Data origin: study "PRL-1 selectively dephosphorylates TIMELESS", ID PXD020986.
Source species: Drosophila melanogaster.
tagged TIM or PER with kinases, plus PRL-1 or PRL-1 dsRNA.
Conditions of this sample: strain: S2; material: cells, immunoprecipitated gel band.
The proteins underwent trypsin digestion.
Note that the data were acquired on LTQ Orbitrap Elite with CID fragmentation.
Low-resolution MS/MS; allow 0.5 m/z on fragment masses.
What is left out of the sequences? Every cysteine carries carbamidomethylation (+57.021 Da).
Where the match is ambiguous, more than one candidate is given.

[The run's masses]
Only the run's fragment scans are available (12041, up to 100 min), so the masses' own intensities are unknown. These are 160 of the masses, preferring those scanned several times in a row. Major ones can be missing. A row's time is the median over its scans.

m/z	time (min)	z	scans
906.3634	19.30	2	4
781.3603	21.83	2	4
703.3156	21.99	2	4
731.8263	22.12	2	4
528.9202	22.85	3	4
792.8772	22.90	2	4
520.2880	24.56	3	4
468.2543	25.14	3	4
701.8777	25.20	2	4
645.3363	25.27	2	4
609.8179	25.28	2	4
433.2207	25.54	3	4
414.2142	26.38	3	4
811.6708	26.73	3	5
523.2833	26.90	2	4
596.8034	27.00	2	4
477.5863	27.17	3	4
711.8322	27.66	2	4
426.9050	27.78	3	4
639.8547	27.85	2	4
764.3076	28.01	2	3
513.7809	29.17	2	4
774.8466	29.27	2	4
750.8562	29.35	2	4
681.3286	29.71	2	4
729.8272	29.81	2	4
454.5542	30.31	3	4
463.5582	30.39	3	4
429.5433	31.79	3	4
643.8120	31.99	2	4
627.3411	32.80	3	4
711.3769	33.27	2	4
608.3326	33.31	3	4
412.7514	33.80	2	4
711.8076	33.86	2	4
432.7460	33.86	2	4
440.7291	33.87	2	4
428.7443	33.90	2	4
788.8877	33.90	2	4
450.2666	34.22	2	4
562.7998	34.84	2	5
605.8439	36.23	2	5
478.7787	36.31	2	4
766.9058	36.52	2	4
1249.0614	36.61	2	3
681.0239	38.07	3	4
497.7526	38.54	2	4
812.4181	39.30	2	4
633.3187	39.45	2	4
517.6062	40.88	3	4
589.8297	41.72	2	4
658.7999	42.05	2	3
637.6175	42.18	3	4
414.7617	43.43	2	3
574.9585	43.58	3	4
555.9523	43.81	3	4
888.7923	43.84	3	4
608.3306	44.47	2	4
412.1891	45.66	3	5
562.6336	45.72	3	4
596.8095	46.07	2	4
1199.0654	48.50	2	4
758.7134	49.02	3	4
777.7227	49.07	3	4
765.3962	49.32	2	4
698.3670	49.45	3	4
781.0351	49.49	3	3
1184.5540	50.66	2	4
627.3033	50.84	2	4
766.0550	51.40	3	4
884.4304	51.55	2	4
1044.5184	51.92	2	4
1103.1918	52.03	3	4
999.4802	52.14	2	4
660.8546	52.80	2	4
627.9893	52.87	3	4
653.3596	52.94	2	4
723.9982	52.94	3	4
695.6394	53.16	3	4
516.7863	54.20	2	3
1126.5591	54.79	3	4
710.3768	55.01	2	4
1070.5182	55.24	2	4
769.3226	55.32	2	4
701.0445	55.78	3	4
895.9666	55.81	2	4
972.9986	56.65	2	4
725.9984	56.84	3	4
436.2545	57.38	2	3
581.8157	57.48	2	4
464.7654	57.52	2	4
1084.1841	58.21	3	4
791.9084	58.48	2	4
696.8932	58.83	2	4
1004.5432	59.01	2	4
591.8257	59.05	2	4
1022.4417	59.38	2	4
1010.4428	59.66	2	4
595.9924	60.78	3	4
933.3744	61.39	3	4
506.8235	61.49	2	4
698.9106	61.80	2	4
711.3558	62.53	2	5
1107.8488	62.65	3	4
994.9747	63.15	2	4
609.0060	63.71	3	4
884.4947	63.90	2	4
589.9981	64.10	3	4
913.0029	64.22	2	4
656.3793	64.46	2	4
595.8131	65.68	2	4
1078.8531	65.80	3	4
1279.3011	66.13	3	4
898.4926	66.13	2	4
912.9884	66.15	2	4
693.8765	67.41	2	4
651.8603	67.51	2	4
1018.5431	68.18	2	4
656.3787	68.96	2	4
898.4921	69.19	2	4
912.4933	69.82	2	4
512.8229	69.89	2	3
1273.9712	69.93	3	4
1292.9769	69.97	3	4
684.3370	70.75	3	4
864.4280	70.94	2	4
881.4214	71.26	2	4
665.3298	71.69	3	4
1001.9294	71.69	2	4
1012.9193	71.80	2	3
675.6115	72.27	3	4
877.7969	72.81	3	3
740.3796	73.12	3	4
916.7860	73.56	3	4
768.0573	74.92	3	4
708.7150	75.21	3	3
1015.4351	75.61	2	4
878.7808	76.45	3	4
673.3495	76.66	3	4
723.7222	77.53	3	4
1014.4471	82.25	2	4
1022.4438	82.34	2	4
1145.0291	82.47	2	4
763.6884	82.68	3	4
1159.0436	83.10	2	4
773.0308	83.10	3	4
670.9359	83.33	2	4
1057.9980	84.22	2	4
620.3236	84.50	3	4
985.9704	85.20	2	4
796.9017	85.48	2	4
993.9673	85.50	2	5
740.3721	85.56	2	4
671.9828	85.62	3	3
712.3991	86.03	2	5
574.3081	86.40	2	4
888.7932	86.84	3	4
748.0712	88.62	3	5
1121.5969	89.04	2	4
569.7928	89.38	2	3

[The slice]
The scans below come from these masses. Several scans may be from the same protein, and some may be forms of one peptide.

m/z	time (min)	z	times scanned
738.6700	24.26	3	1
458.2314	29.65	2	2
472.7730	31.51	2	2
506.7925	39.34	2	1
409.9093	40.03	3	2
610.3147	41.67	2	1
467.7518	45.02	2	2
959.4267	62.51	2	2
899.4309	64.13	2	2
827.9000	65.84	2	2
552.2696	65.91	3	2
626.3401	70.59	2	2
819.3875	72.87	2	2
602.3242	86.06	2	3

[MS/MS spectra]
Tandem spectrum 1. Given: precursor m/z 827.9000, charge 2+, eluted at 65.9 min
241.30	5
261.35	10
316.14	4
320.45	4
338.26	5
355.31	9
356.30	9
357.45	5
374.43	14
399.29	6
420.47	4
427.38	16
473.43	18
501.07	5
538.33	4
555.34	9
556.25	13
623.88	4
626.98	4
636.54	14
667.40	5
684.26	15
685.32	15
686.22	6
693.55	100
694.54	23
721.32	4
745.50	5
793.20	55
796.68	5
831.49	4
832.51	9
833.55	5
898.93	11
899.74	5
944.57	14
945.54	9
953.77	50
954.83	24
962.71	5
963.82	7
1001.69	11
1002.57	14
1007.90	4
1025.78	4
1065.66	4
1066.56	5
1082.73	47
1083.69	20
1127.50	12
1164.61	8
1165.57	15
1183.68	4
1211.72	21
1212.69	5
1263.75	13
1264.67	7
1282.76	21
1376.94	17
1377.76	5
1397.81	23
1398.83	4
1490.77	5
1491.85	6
Assigned peaks:
| m/z | ion |
|---|---|
| 241.30 | b2-17 |
| 261.35 | y2 |
| 355.31 | b3-18 |
| 374.43 | y3 |
| 427.38 | b4-17 |
| 473.43 | y4 |
| 555.34 | b5-18 |
| 556.25 | b5-17 |
| 636.54 | y5 |
| 684.26 | b6-18 |
| 693.55 | y6 |
| 694.54 | y6+i |
| 831.49 | b7-18 |
| 832.51 | b7-17 |
| 833.55 | b7-17+i |
| 944.57 | b8-18 |
| 953.77 | y8 |
| 954.83 | y8+i |
| 962.71 | b8 |
| 1001.69 | b9-18 |
| 1002.57 | b9-17 |
| 1065.66 | y9-17 |
| 1082.73 | y9 |
| 1083.69 | y9+i |
| 1164.61 | b10-18 |
| 1165.57 | b10-17 |
| 1211.72 | y10 |
| 1212.69 | y10+i |
| 1263.75 | b11-18 |
| 1282.76 | y11 |
| 1397.81 | y12 |
| 1398.83 | y12+i |
| 1490.77 | b13-18 |
| 1491.85 | b13-17 |
Putative peptide: QEDAEEFLGYVLNK
ID confidence: 0.99
Protein: ubiquitinyl hydrolase 1 (Usp10, Q9W0L7)

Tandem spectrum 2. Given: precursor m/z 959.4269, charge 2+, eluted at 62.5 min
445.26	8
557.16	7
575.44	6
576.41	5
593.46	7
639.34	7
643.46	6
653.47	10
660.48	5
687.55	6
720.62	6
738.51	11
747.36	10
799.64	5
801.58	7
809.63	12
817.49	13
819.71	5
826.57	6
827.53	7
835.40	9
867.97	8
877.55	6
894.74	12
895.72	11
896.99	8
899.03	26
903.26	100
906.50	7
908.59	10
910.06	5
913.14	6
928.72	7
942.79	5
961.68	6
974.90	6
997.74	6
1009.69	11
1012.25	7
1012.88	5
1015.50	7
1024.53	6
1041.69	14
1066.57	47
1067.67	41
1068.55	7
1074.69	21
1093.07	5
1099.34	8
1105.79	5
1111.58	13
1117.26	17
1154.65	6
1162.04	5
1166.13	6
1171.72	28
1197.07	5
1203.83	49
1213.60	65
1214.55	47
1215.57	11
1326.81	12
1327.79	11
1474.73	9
Assigned peaks:
| m/z | ion |
|---|---|
| 445.26 | b4 |
| 575.44 | b5-17 |
| 687.55 | b6-18 |
| 747.36 | y6 |
| 835.40 | b7-17 |
| 877.55 | y7-17 |
| 894.74 | y7 |
| 1009.69 | y8 |
| 1024.53 | b9 |
| 1066.57 | y9 |
| 1154.65 | b10-17 |
| 1171.72 | b10 |
| 1213.60 | y10 |
| 1214.55 | y10+i |
| 1326.81 | y11 |
| 1327.79 | y11+i |
Putative peptide: SNNEFIFGDFNEDELK
ID confidence: 0.99
Protein: Twenty-four, isoform B (tyf, Q9W4M7)

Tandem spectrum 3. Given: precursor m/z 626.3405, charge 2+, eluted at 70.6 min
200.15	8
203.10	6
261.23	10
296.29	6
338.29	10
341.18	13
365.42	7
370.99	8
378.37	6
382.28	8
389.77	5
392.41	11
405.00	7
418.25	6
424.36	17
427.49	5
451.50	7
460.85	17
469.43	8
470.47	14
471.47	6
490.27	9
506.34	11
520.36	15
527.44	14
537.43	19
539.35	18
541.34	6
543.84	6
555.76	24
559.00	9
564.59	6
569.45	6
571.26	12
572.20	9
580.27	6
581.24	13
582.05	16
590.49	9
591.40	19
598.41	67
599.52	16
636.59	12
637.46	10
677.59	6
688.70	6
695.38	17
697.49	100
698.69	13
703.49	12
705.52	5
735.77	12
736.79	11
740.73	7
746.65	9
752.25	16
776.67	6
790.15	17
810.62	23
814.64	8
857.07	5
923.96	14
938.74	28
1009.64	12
Assigned peaks:
| m/z | ion |
|---|---|
| 296.29 | b3-18 |
| 424.36 | b4-18 |
| 451.50 | y3-18 |
| 469.43 | y3 |
| 527.44 | a5 |
| 537.43 | b5-18 |
| 598.41 | y4 |
| 599.52 | y4+i |
| 636.59 | b6-18 |
| 697.49 | y5 |
| 698.69 | y5+i |
| 810.62 | y6 |
| 938.74 | y7 |
| 1009.64 | y8 |
Putative peptide: ELAQLVEFFR
ID confidence: 0.99
Protein: Receptor-mediated endocytosis protein 6 homolog (CG1657, Q9VZ08)

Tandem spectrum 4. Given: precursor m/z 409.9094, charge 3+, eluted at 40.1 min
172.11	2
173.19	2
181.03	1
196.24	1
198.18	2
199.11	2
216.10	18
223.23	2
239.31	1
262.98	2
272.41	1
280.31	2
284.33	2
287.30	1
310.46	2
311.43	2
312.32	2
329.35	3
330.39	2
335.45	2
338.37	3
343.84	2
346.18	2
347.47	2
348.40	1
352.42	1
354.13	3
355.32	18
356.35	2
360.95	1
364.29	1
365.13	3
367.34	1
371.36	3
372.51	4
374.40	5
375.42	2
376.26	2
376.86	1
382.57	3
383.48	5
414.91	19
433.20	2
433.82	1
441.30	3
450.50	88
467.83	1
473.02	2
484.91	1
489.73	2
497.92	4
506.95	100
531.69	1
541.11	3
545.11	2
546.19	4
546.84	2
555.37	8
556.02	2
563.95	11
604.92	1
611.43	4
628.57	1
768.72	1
Assigned peaks:
| m/z | ion |
|---|---|
| 216.10 | b2 |
| 329.35 | b3 |
| 371.36 | y6(2+) |
| 414.91 | y7(2+) |
| 450.50 | y8(2+) |
| 506.95 | y9(2+) |
| 563.95 | y10(2+) |
Putative peptide: TNLASISLRPR
ID confidence: 0.99
Protein: ubiquitinyl hydrolase 1 (Usp10, Q9W0L7)

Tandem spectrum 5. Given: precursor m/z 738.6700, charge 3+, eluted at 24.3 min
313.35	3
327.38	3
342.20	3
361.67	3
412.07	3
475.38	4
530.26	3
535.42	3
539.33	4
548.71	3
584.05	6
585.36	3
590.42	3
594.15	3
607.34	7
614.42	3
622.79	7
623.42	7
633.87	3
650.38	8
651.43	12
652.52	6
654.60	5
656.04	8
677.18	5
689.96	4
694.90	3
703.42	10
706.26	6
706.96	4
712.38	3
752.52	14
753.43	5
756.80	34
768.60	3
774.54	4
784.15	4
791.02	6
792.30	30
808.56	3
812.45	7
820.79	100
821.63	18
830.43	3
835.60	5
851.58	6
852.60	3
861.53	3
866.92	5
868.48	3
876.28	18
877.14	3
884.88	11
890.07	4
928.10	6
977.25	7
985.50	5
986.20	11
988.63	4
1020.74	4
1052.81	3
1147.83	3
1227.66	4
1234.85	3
Assigned peaks:
| m/z | ion |
|---|---|
| 342.20 | b3-18 |
| 703.42 | b7 |
| 752.52 | y8 |
| 753.43 | y8+i |
| 756.80 | y16(2+) |
| 774.54 | b8 |
| 792.30 | y17(2+) |
| 820.79 | y18(2+) |
| 851.58 | y9 |
| 852.60 | y9+i |
| 861.53 | b18(2+) |
| 884.88 | y19(2+) |
| 890.07 | b19(2+) |
| 928.10 | y20(2+) |
| 988.63 | y10 |
| 1020.74 | b22(2+) |
Putative peptide: DEDSQGAAPVAANHVATSGSSSR
ID confidence: 0.98
Protein: Twenty-four, isoform B (tyf, Q9W4M7)

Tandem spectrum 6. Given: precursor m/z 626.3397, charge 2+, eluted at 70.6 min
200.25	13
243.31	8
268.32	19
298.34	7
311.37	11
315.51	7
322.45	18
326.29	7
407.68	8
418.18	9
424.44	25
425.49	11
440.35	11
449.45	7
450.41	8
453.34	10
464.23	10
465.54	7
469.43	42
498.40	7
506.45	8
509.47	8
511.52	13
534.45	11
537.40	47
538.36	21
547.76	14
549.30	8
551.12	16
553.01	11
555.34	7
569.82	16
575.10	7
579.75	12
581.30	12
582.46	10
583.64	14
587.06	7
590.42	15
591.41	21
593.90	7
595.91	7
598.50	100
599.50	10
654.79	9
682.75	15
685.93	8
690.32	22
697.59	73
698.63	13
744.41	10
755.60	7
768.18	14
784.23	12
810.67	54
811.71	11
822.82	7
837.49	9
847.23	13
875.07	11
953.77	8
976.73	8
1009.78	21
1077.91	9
Same precursor as scan 3 and at about the same time. Shared peaks include that scan's y3, y4, y5, y6 and y8.
Assigned peaks:
| m/z | ion |
|---|---|
| 243.31 | b2 |
| 322.45 | y2 |
| 424.44 | b4-18 |
| 469.43 | y3 |
| 537.40 | b5-18 |
| 538.36 | b5-18+i |
| 598.50 | y4 |
| 599.50 | y4+i |
| 697.59 | y5 |
| 698.63 | y5+i |
| 755.60 | a7 |
| 810.67 | y6 |
| 811.71 | y6+i |
| 1009.78 | y8 |
Putative peptide: ELAQLVEFFR
ID confidence: 0.99
Protein: Receptor-mediated endocytosis protein 6 homolog (CG1657, Q9VZ08)

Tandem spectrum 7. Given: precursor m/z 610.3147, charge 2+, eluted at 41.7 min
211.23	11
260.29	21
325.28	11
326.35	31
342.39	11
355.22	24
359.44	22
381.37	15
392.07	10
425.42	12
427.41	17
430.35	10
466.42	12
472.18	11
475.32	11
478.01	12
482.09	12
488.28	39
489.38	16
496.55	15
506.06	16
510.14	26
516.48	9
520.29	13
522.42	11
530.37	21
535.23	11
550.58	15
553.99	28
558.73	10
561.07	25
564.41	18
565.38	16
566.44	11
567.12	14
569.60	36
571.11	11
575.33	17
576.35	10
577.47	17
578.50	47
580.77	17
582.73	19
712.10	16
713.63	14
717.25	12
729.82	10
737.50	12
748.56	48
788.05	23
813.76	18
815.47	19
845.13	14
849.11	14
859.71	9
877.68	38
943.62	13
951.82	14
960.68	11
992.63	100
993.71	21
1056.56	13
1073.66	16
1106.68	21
Assigned peaks:
| m/z | ion |
|---|---|
| 211.23 | b2-17 |
| 260.29 | y2 |
| 325.28 | b3-18 |
| 326.35 | b3-17 |
| 342.39 | y3-17 |
| 359.44 | y3 |
| 472.18 | b4 |
| 488.28 | y4 |
| 489.38 | y4+i |
| 553.99 | y9(2+) |
| 748.56 | y6 |
| 877.68 | y7 |
| 960.68 | b8 |
| 992.63 | y8 |
| 993.71 | y8+i |
| 1073.66 | b9 |
| 1106.68 | y9 |
Putative peptide: LNDEM(+15.99)LEVIK
ID confidence: 0.99
Protein: ubiquitinyl hydrolase 1 (Usp10, Q9W0L7)

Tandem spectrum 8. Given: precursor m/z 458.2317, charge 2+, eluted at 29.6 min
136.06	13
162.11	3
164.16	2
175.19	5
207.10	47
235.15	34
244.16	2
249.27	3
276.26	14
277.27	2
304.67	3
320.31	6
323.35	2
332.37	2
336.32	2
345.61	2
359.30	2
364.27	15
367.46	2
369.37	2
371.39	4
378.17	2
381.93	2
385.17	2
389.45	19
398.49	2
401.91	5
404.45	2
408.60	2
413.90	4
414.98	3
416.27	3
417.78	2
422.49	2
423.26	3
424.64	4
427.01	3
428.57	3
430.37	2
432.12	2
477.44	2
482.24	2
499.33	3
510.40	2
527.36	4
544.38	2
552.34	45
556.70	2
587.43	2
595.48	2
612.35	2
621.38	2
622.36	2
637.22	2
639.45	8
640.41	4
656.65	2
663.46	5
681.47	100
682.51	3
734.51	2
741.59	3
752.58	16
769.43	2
Assigned peaks:
| m/z | ion |
|---|---|
| 175.19 | y1 |
| 207.10 | a2 |
| 235.15 | b2 |
| 276.26 | y2 |
| 336.32 | a3 |
| 364.27 | b3 |
| 371.39 | y3-18 |
| 389.45 | y3 |
| 499.33 | a4 |
| 527.36 | b4 |
| 552.34 | y4 |
| 640.41 | b5 |
| 663.46 | y5-18 |
| 681.47 | y5 |
| 682.51 | y5+i |
| 741.59 | b6 |
| 752.58 | y6 |
Putative peptide: YAEYLTR
ID confidence: 0.99
Protein: ubiquitinyl hydrolase 1 (Usp10, Q9W0L7)

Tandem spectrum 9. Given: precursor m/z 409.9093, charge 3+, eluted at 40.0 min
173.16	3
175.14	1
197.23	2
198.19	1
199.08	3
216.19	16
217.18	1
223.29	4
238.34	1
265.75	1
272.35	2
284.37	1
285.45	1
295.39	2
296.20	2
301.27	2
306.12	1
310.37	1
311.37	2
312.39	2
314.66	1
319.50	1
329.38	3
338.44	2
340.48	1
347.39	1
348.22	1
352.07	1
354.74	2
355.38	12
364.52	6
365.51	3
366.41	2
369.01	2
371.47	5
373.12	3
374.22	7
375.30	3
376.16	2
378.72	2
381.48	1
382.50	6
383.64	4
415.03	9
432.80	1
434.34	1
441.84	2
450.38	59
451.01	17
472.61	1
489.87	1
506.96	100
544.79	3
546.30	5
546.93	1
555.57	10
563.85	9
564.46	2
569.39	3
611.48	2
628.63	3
The same precursor as scan 4 and at about the same time. Recurring here: scan 4's b2, b3, y6(2+), y7(2+), y8(2+), y9(2+) and y10(2+).
Assigned peaks:
| m/z | ion |
|---|---|
| 216.19 | b2 |
| 311.37 | b3-18 |
| 329.38 | b3 |
| 371.47 | y6(2+) |
| 415.03 | y7(2+) |
| 450.38 | y8(2+) |
| 506.96 | y9(2+) |
| 563.85 | y10(2+) |
| 628.63 | y5 |
Putative peptide: TNLASISLRPR
ID confidence: 0.99
Protein: ubiquitinyl hydrolase 1 (Usp10, Q9W0L7)

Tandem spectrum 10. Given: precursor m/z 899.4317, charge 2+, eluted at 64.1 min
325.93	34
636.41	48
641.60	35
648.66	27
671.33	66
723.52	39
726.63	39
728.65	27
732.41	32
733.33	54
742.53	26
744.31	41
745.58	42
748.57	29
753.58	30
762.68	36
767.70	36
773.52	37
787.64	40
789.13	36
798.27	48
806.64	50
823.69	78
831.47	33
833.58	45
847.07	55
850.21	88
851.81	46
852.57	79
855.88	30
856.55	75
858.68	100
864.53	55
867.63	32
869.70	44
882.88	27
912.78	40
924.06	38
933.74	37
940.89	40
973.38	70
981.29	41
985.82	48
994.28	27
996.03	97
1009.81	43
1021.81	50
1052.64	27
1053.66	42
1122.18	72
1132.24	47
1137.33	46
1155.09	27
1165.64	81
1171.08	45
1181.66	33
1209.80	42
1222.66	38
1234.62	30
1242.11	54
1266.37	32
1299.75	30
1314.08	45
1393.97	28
Assigned peaks: -
Putative peptide: no confident match

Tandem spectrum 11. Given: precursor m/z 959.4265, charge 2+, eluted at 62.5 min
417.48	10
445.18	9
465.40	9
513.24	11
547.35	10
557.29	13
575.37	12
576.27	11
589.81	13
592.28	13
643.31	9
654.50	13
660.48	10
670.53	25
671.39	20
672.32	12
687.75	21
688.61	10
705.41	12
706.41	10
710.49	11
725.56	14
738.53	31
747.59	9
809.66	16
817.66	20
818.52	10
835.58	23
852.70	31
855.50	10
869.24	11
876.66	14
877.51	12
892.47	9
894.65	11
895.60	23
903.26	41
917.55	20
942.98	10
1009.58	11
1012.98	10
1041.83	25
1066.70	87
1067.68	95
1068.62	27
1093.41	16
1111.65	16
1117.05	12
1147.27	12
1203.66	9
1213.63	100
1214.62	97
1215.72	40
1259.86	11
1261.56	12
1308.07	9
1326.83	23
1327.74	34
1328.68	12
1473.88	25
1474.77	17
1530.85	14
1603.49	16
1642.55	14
The same precursor as scan 2 and at about the same time. Shared peaks include scan 2's b4, y6, y7, y8, y9, y10 and y11.
Assigned peaks:
| m/z | ion |
|---|---|
| 417.48 | a4 |
| 445.18 | b4 |
| 575.37 | b5-17 |
| 592.28 | b5 |
| 705.41 | b6 |
| 747.59 | y6 |
| 835.58 | b7-17 |
| 852.70 | b7 |
| 876.66 | y7-18 |
| 892.47 | b8-17 |
| 894.65 | y7 |
| 1009.58 | y8 |
| 1066.70 | y9 |
| 1213.63 | y10 |
| 1214.62 | y10+i |
| 1326.83 | y11 |
| 1473.88 | y12 |
| 1474.77 | y12+i |
Putative peptide: SNNEFIFGDFNEDELK
ID confidence: 0.90
Protein: Twenty-four, isoform B (tyf, Q9W4M7)

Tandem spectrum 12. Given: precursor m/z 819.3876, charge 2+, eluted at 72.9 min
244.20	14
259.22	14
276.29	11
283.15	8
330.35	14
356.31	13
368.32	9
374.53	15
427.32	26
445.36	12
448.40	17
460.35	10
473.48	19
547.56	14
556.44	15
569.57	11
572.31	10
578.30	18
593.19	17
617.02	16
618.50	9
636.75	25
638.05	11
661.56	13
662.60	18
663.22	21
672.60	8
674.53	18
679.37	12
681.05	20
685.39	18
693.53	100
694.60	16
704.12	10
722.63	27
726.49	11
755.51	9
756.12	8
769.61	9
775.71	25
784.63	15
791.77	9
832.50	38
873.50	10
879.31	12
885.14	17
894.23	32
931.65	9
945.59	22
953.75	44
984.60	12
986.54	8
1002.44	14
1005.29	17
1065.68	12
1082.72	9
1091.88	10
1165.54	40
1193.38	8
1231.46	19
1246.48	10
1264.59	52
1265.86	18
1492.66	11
Relative to scan 1, this peptide measures about 17.02 Da lighter. The peaks in common include that scan's y3, y4, y6, y8 and y9. Shifted by that mass: scan 1's b8 to 945.59.
Assigned peaks:
| m/z | ion |
|---|---|
| 356.31 | b3 |
| 374.53 | y3 |
| 427.32 | b4 |
| 473.48 | y4 |
| 556.44 | b5 |
| 618.50 | y5-18 |
| 685.39 | b6 |
| 693.53 | y6 |
| 694.60 | y6+i |
| 832.50 | b7 |
| 945.59 | b8 |
| 953.75 | y8 |
| 984.60 | b9-18 |
| 1002.44 | b9 |
| 1065.68 | y9-17 |
| 1082.72 | y9 |
| 1165.54 | b10 |
| 1264.59 | b11 |
Putative peptide: (-17.03)-QEDAEEFLGYVLNK
ID confidence: 0.99
Protein: ubiquitinyl hydrolase 1 (Usp10, Q9W0L7)

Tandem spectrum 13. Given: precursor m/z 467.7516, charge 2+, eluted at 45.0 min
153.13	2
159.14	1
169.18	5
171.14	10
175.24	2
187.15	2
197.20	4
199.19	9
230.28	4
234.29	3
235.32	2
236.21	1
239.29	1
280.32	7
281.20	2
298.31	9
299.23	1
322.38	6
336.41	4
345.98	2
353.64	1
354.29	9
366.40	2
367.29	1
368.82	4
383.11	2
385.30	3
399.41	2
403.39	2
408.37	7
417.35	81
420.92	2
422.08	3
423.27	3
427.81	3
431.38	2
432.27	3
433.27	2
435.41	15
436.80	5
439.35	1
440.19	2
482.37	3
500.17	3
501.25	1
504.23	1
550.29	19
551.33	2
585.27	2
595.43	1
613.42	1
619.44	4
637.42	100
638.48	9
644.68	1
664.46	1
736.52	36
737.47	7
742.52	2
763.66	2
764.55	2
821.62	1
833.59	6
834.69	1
Assigned peaks:
| m/z | ion |
|---|---|
| 171.14 | a2 |
| 199.19 | b2 |
| 280.32 | b3-18 |
| 298.31 | b3 |
| 322.38 | y2 |
| 368.82 | y6(2+) |
| 385.30 | b4 |
| 417.35 | y3-18 or y7(2+) |
| 435.41 | y3 |
| 482.37 | b5-18 |
| 550.29 | y4 |
| 551.33 | y4+i |
| 619.44 | y5-18 |
| 637.42 | y5 |
| 638.48 | y5+i |
| 736.52 | y6 |
| 737.47 | y6+i |
| 833.59 | y7 |
| 834.69 | y7+i |
Putative peptide: TPVSDIFR
ID confidence: 0.99
Protein: ubiquitinyl hydrolase 1 (Usp10, Q9W0L7)

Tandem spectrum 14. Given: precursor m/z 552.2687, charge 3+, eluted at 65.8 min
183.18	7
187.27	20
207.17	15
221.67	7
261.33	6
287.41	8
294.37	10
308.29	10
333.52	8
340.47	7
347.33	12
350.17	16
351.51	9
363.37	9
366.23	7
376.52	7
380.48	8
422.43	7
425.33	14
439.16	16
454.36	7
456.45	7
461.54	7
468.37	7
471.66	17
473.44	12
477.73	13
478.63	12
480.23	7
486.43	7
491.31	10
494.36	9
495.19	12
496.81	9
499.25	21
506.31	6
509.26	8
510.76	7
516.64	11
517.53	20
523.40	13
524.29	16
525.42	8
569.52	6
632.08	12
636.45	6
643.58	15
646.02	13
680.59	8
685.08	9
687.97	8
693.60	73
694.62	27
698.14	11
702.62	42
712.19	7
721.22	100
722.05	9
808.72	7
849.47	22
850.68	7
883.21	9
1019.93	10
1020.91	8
The same neutral mass as scan 1, at another charge and at about the same time. The peaks in common include scan 1's y2, y4, y5 and y6.
Assigned peaks:
| m/z | ion |
|---|---|
| 261.33 | y2 |
| 347.33 | y6(2+) |
| 425.33 | b7(2+) |
| 456.45 | y4-17 |
| 473.44 | y4 |
| 477.73 | y8(2+) |
| 636.45 | y5 |
| 693.60 | y6 |
| 694.62 | y6+i |
| 698.14 | b12(2+) |
| 702.62 | b6 |
| 849.47 | b7 |
Putative peptide: QEDAEEFLGYVLNK
ID confidence: 0.99
Protein: ubiquitinyl hydrolase 1 (Usp10, Q9W0L7)

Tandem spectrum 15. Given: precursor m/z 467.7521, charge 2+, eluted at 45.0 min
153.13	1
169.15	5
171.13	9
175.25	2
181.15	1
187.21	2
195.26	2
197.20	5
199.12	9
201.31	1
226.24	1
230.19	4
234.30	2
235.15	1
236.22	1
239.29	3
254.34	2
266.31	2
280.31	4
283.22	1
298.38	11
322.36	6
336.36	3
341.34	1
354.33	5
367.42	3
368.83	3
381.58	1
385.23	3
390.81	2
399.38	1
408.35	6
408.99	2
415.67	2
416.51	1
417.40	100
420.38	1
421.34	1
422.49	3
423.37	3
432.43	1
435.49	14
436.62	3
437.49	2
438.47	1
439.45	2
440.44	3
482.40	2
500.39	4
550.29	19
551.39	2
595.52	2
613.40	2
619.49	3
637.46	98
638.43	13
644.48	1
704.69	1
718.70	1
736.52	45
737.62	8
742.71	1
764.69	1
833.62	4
The same precursor as scan 13 and at about the same time. Recurring here: scan 13's b4, y2, y3, y4, y5, y6, y6(2+) and y7.
Assigned peaks:
| m/z | ion |
|---|---|
| 171.13 | a2 |
| 199.12 | b2 |
| 280.31 | b3-18 |
| 298.38 | b3 |
| 322.36 | y2 |
| 367.42 | b4-18 |
| 368.83 | y6(2+) |
| 385.23 | b4 |
| 417.40 | y3-18 or y7(2+) |
| 435.49 | y3 |
| 436.62 | y3+i |
| 500.39 | b5 |
| 550.29 | y4 |
| 551.39 | y4+i |
| 619.49 | y5-18 |
| 637.46 | y5 |
| 638.43 | y5+i |
| 736.52 | y6 |
| 737.62 | y6+i |
| 833.62 | y7 |
Putative peptide: TPVSDIFR
ID confidence: 0.99
Protein: ubiquitinyl hydrolase 1 (Usp10, Q9W0L7)

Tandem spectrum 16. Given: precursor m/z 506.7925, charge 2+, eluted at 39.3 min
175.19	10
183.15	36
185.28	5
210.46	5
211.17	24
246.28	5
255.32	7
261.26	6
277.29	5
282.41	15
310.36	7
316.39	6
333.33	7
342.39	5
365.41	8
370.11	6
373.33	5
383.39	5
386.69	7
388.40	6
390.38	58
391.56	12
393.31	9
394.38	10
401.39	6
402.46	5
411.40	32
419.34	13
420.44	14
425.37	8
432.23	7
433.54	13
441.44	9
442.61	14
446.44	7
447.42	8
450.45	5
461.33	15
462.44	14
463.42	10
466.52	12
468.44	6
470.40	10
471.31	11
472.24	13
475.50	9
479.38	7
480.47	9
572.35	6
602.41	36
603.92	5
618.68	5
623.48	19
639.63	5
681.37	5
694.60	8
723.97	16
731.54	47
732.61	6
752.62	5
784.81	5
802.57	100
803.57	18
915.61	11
Assigned peaks:
| m/z | ion |
|---|---|
| 175.19 | y1 |
| 183.15 | a2 |
| 211.17 | b2 |
| 282.41 | b3 |
| 333.33 | y3 |
| 373.33 | y4-17 |
| 383.39 | a4 |
| 390.38 | y4 |
| 391.56 | y4+i |
| 393.31 | b4-18 |
| 411.40 | b4 |
| 602.41 | y6 |
| 623.48 | b6 |
| 731.54 | y7 |
| 732.61 | y7+i |
| 802.57 | y8 |
| 803.57 | y8+i |
| 915.61 | y9 |
Putative peptide: PLAEVLGTGR
ID confidence: 0.99
Protein: Caprin homolog (Capr, Q9I7D3)

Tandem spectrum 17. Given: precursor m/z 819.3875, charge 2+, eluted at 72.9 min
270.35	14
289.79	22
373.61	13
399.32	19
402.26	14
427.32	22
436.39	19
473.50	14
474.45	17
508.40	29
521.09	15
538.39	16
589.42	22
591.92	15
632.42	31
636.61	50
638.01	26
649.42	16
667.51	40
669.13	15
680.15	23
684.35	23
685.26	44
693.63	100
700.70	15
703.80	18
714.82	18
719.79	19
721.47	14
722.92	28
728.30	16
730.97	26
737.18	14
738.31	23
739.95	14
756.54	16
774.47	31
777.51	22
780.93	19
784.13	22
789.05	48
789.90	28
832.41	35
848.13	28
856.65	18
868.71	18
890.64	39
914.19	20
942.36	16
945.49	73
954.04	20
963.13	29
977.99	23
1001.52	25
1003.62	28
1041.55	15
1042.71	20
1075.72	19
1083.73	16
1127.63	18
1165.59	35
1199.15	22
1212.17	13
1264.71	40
Same precursor as scan 12 and at about the same time. Recurring here: that scan's b4, b6, b7, b8, b10, b11, y4 and y6.
Assigned peaks:
| m/z | ion |
|---|---|
| 399.32 | a4 |
| 427.32 | b4 |
| 473.50 | y4 |
| 538.39 | b5-18 |
| 636.61 | y5 |
| 667.51 | b6-18 |
| 685.26 | b6 |
| 693.63 | y6 |
| 832.41 | b7 |
| 945.49 | b8 |
| 1165.59 | b10 |
| 1264.71 | b11 |
Putative peptide: (-17.03)-QEDAEEFLGYVLNK
ID confidence: 0.99
Protein: ubiquitinyl hydrolase 1 (Usp10, Q9W0L7)

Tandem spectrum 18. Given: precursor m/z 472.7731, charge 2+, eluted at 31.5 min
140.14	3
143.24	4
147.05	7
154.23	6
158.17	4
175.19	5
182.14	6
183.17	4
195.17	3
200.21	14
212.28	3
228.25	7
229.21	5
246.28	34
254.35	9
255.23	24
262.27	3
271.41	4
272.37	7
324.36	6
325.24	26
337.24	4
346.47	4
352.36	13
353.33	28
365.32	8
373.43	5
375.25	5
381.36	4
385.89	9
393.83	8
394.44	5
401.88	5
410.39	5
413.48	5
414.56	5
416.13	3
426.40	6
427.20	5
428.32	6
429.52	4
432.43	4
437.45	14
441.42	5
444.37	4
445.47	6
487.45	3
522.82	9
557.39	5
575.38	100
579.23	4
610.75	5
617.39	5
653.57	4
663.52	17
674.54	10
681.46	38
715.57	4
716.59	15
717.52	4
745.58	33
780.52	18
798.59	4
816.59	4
Assigned peaks:
| m/z | ion |
|---|---|
| 182.14 | b2-18 |
| 200.21 | b2 |
| 228.25 | y2-18 |
| 246.28 | y2 |
| 254.35 | b3-17 |
| 352.36 | b4-18 |
| 353.33 | b4-17 |
| 375.25 | y3 |
| 444.37 | y4-18 |
| 557.39 | y5-18 |
| 575.38 | y5 |
| 674.54 | y6 |
| 681.46 | b7-18 |
| 745.58 | y7 |
| 780.52 | b8-18 |
| 816.59 | y8 |
Putative peptide: QAAVLSEVK
ID confidence: 0.95
Protein: ubiquitinyl hydrolase 1 (Usp10, Q9W0L7)

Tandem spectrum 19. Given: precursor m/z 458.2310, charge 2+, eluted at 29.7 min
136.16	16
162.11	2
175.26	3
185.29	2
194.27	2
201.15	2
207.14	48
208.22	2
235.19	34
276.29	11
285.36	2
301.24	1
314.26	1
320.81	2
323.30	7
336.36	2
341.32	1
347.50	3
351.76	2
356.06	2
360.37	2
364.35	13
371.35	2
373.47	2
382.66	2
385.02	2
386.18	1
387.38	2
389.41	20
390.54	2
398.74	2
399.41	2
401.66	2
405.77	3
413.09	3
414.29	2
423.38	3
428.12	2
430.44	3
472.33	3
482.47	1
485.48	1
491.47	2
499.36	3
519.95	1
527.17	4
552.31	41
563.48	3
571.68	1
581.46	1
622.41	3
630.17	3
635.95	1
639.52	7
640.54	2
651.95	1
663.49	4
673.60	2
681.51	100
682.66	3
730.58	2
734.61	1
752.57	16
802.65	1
Same precursor as scan 8 and at about the same time. Recurring here: that scan's b2, b3, y1, y2, y3, y4, y5 and y6.
Assigned peaks:
| m/z | ion |
|---|---|
| 175.26 | y1 |
| 207.14 | a2 |
| 235.19 | b2 |
| 276.29 | y2 |
| 364.35 | b3 |
| 389.41 | y3 |
| 390.54 | y3+i |
| 499.36 | a4 |
| 552.31 | y4 |
| 622.41 | b5-18 |
| 663.49 | y5-18 |
| 681.51 | y5 |
| 682.66 | y5+i |
| 752.57 | y6 |
Putative peptide: YAEYLTR
ID confidence: 0.99
Protein: ubiquitinyl hydrolase 1 (Usp10, Q9W0L7)

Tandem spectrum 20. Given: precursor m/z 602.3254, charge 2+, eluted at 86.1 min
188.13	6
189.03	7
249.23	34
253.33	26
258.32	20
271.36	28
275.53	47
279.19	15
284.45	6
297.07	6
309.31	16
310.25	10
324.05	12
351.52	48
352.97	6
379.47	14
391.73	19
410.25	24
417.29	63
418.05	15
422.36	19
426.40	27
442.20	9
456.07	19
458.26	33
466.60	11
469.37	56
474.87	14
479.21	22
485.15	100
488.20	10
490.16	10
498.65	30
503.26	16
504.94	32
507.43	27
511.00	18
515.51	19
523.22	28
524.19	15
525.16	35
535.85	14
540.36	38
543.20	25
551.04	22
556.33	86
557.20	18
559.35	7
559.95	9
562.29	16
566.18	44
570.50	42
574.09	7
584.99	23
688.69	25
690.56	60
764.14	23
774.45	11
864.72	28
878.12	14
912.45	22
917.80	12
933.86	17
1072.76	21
Assigned peaks: -
Putative peptide: no reliable match

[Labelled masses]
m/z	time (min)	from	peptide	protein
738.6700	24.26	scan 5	DEDSQGAAPVAANHVATSGSSSR	tyf
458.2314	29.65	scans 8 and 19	YAEYLTR	Usp10
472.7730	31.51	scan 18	QAAVLSEVK	Usp10
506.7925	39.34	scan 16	PLAEVLGTGR	Capr
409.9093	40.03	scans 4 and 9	TNLASISLRPR	Usp10
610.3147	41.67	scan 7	LNDEM(+15.99)LEVIK	Usp10
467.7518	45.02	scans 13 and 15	TPVSDIFR	Usp10
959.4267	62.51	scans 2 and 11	SNNEFIFGDFNEDELK	tyf
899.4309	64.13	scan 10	unassigned	-
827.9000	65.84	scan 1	QEDAEEFLGYVLNK	Usp10
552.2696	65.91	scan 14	QEDAEEFLGYVLNK	Usp10
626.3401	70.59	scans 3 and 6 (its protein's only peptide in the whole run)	ELAQLVEFFR	CG1657 (rests on one peptide)
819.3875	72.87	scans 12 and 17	(-17.03)-QEDAEEFLGYVLNK	Usp10
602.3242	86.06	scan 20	unassigned	-

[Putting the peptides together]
- Scans 1, 4, 7, 8, 9, 12, 13, 14, 15, 17, 18 and 19: 6 peptides of ubiquitinyl hydrolase 1 (Usp10, Q9W0L7). These scans cover residues 1091-1097, 1100-1110, 1144-1152, 1224-1247 and 1292-1299 of its 1517 residues.
- Scans 2, 5 and 11: 2 peptides of Twenty-four, isoform B (tyf, Q9W4M7). These scans cover residues 91-113 and 1545-1560 of its 1911 residues.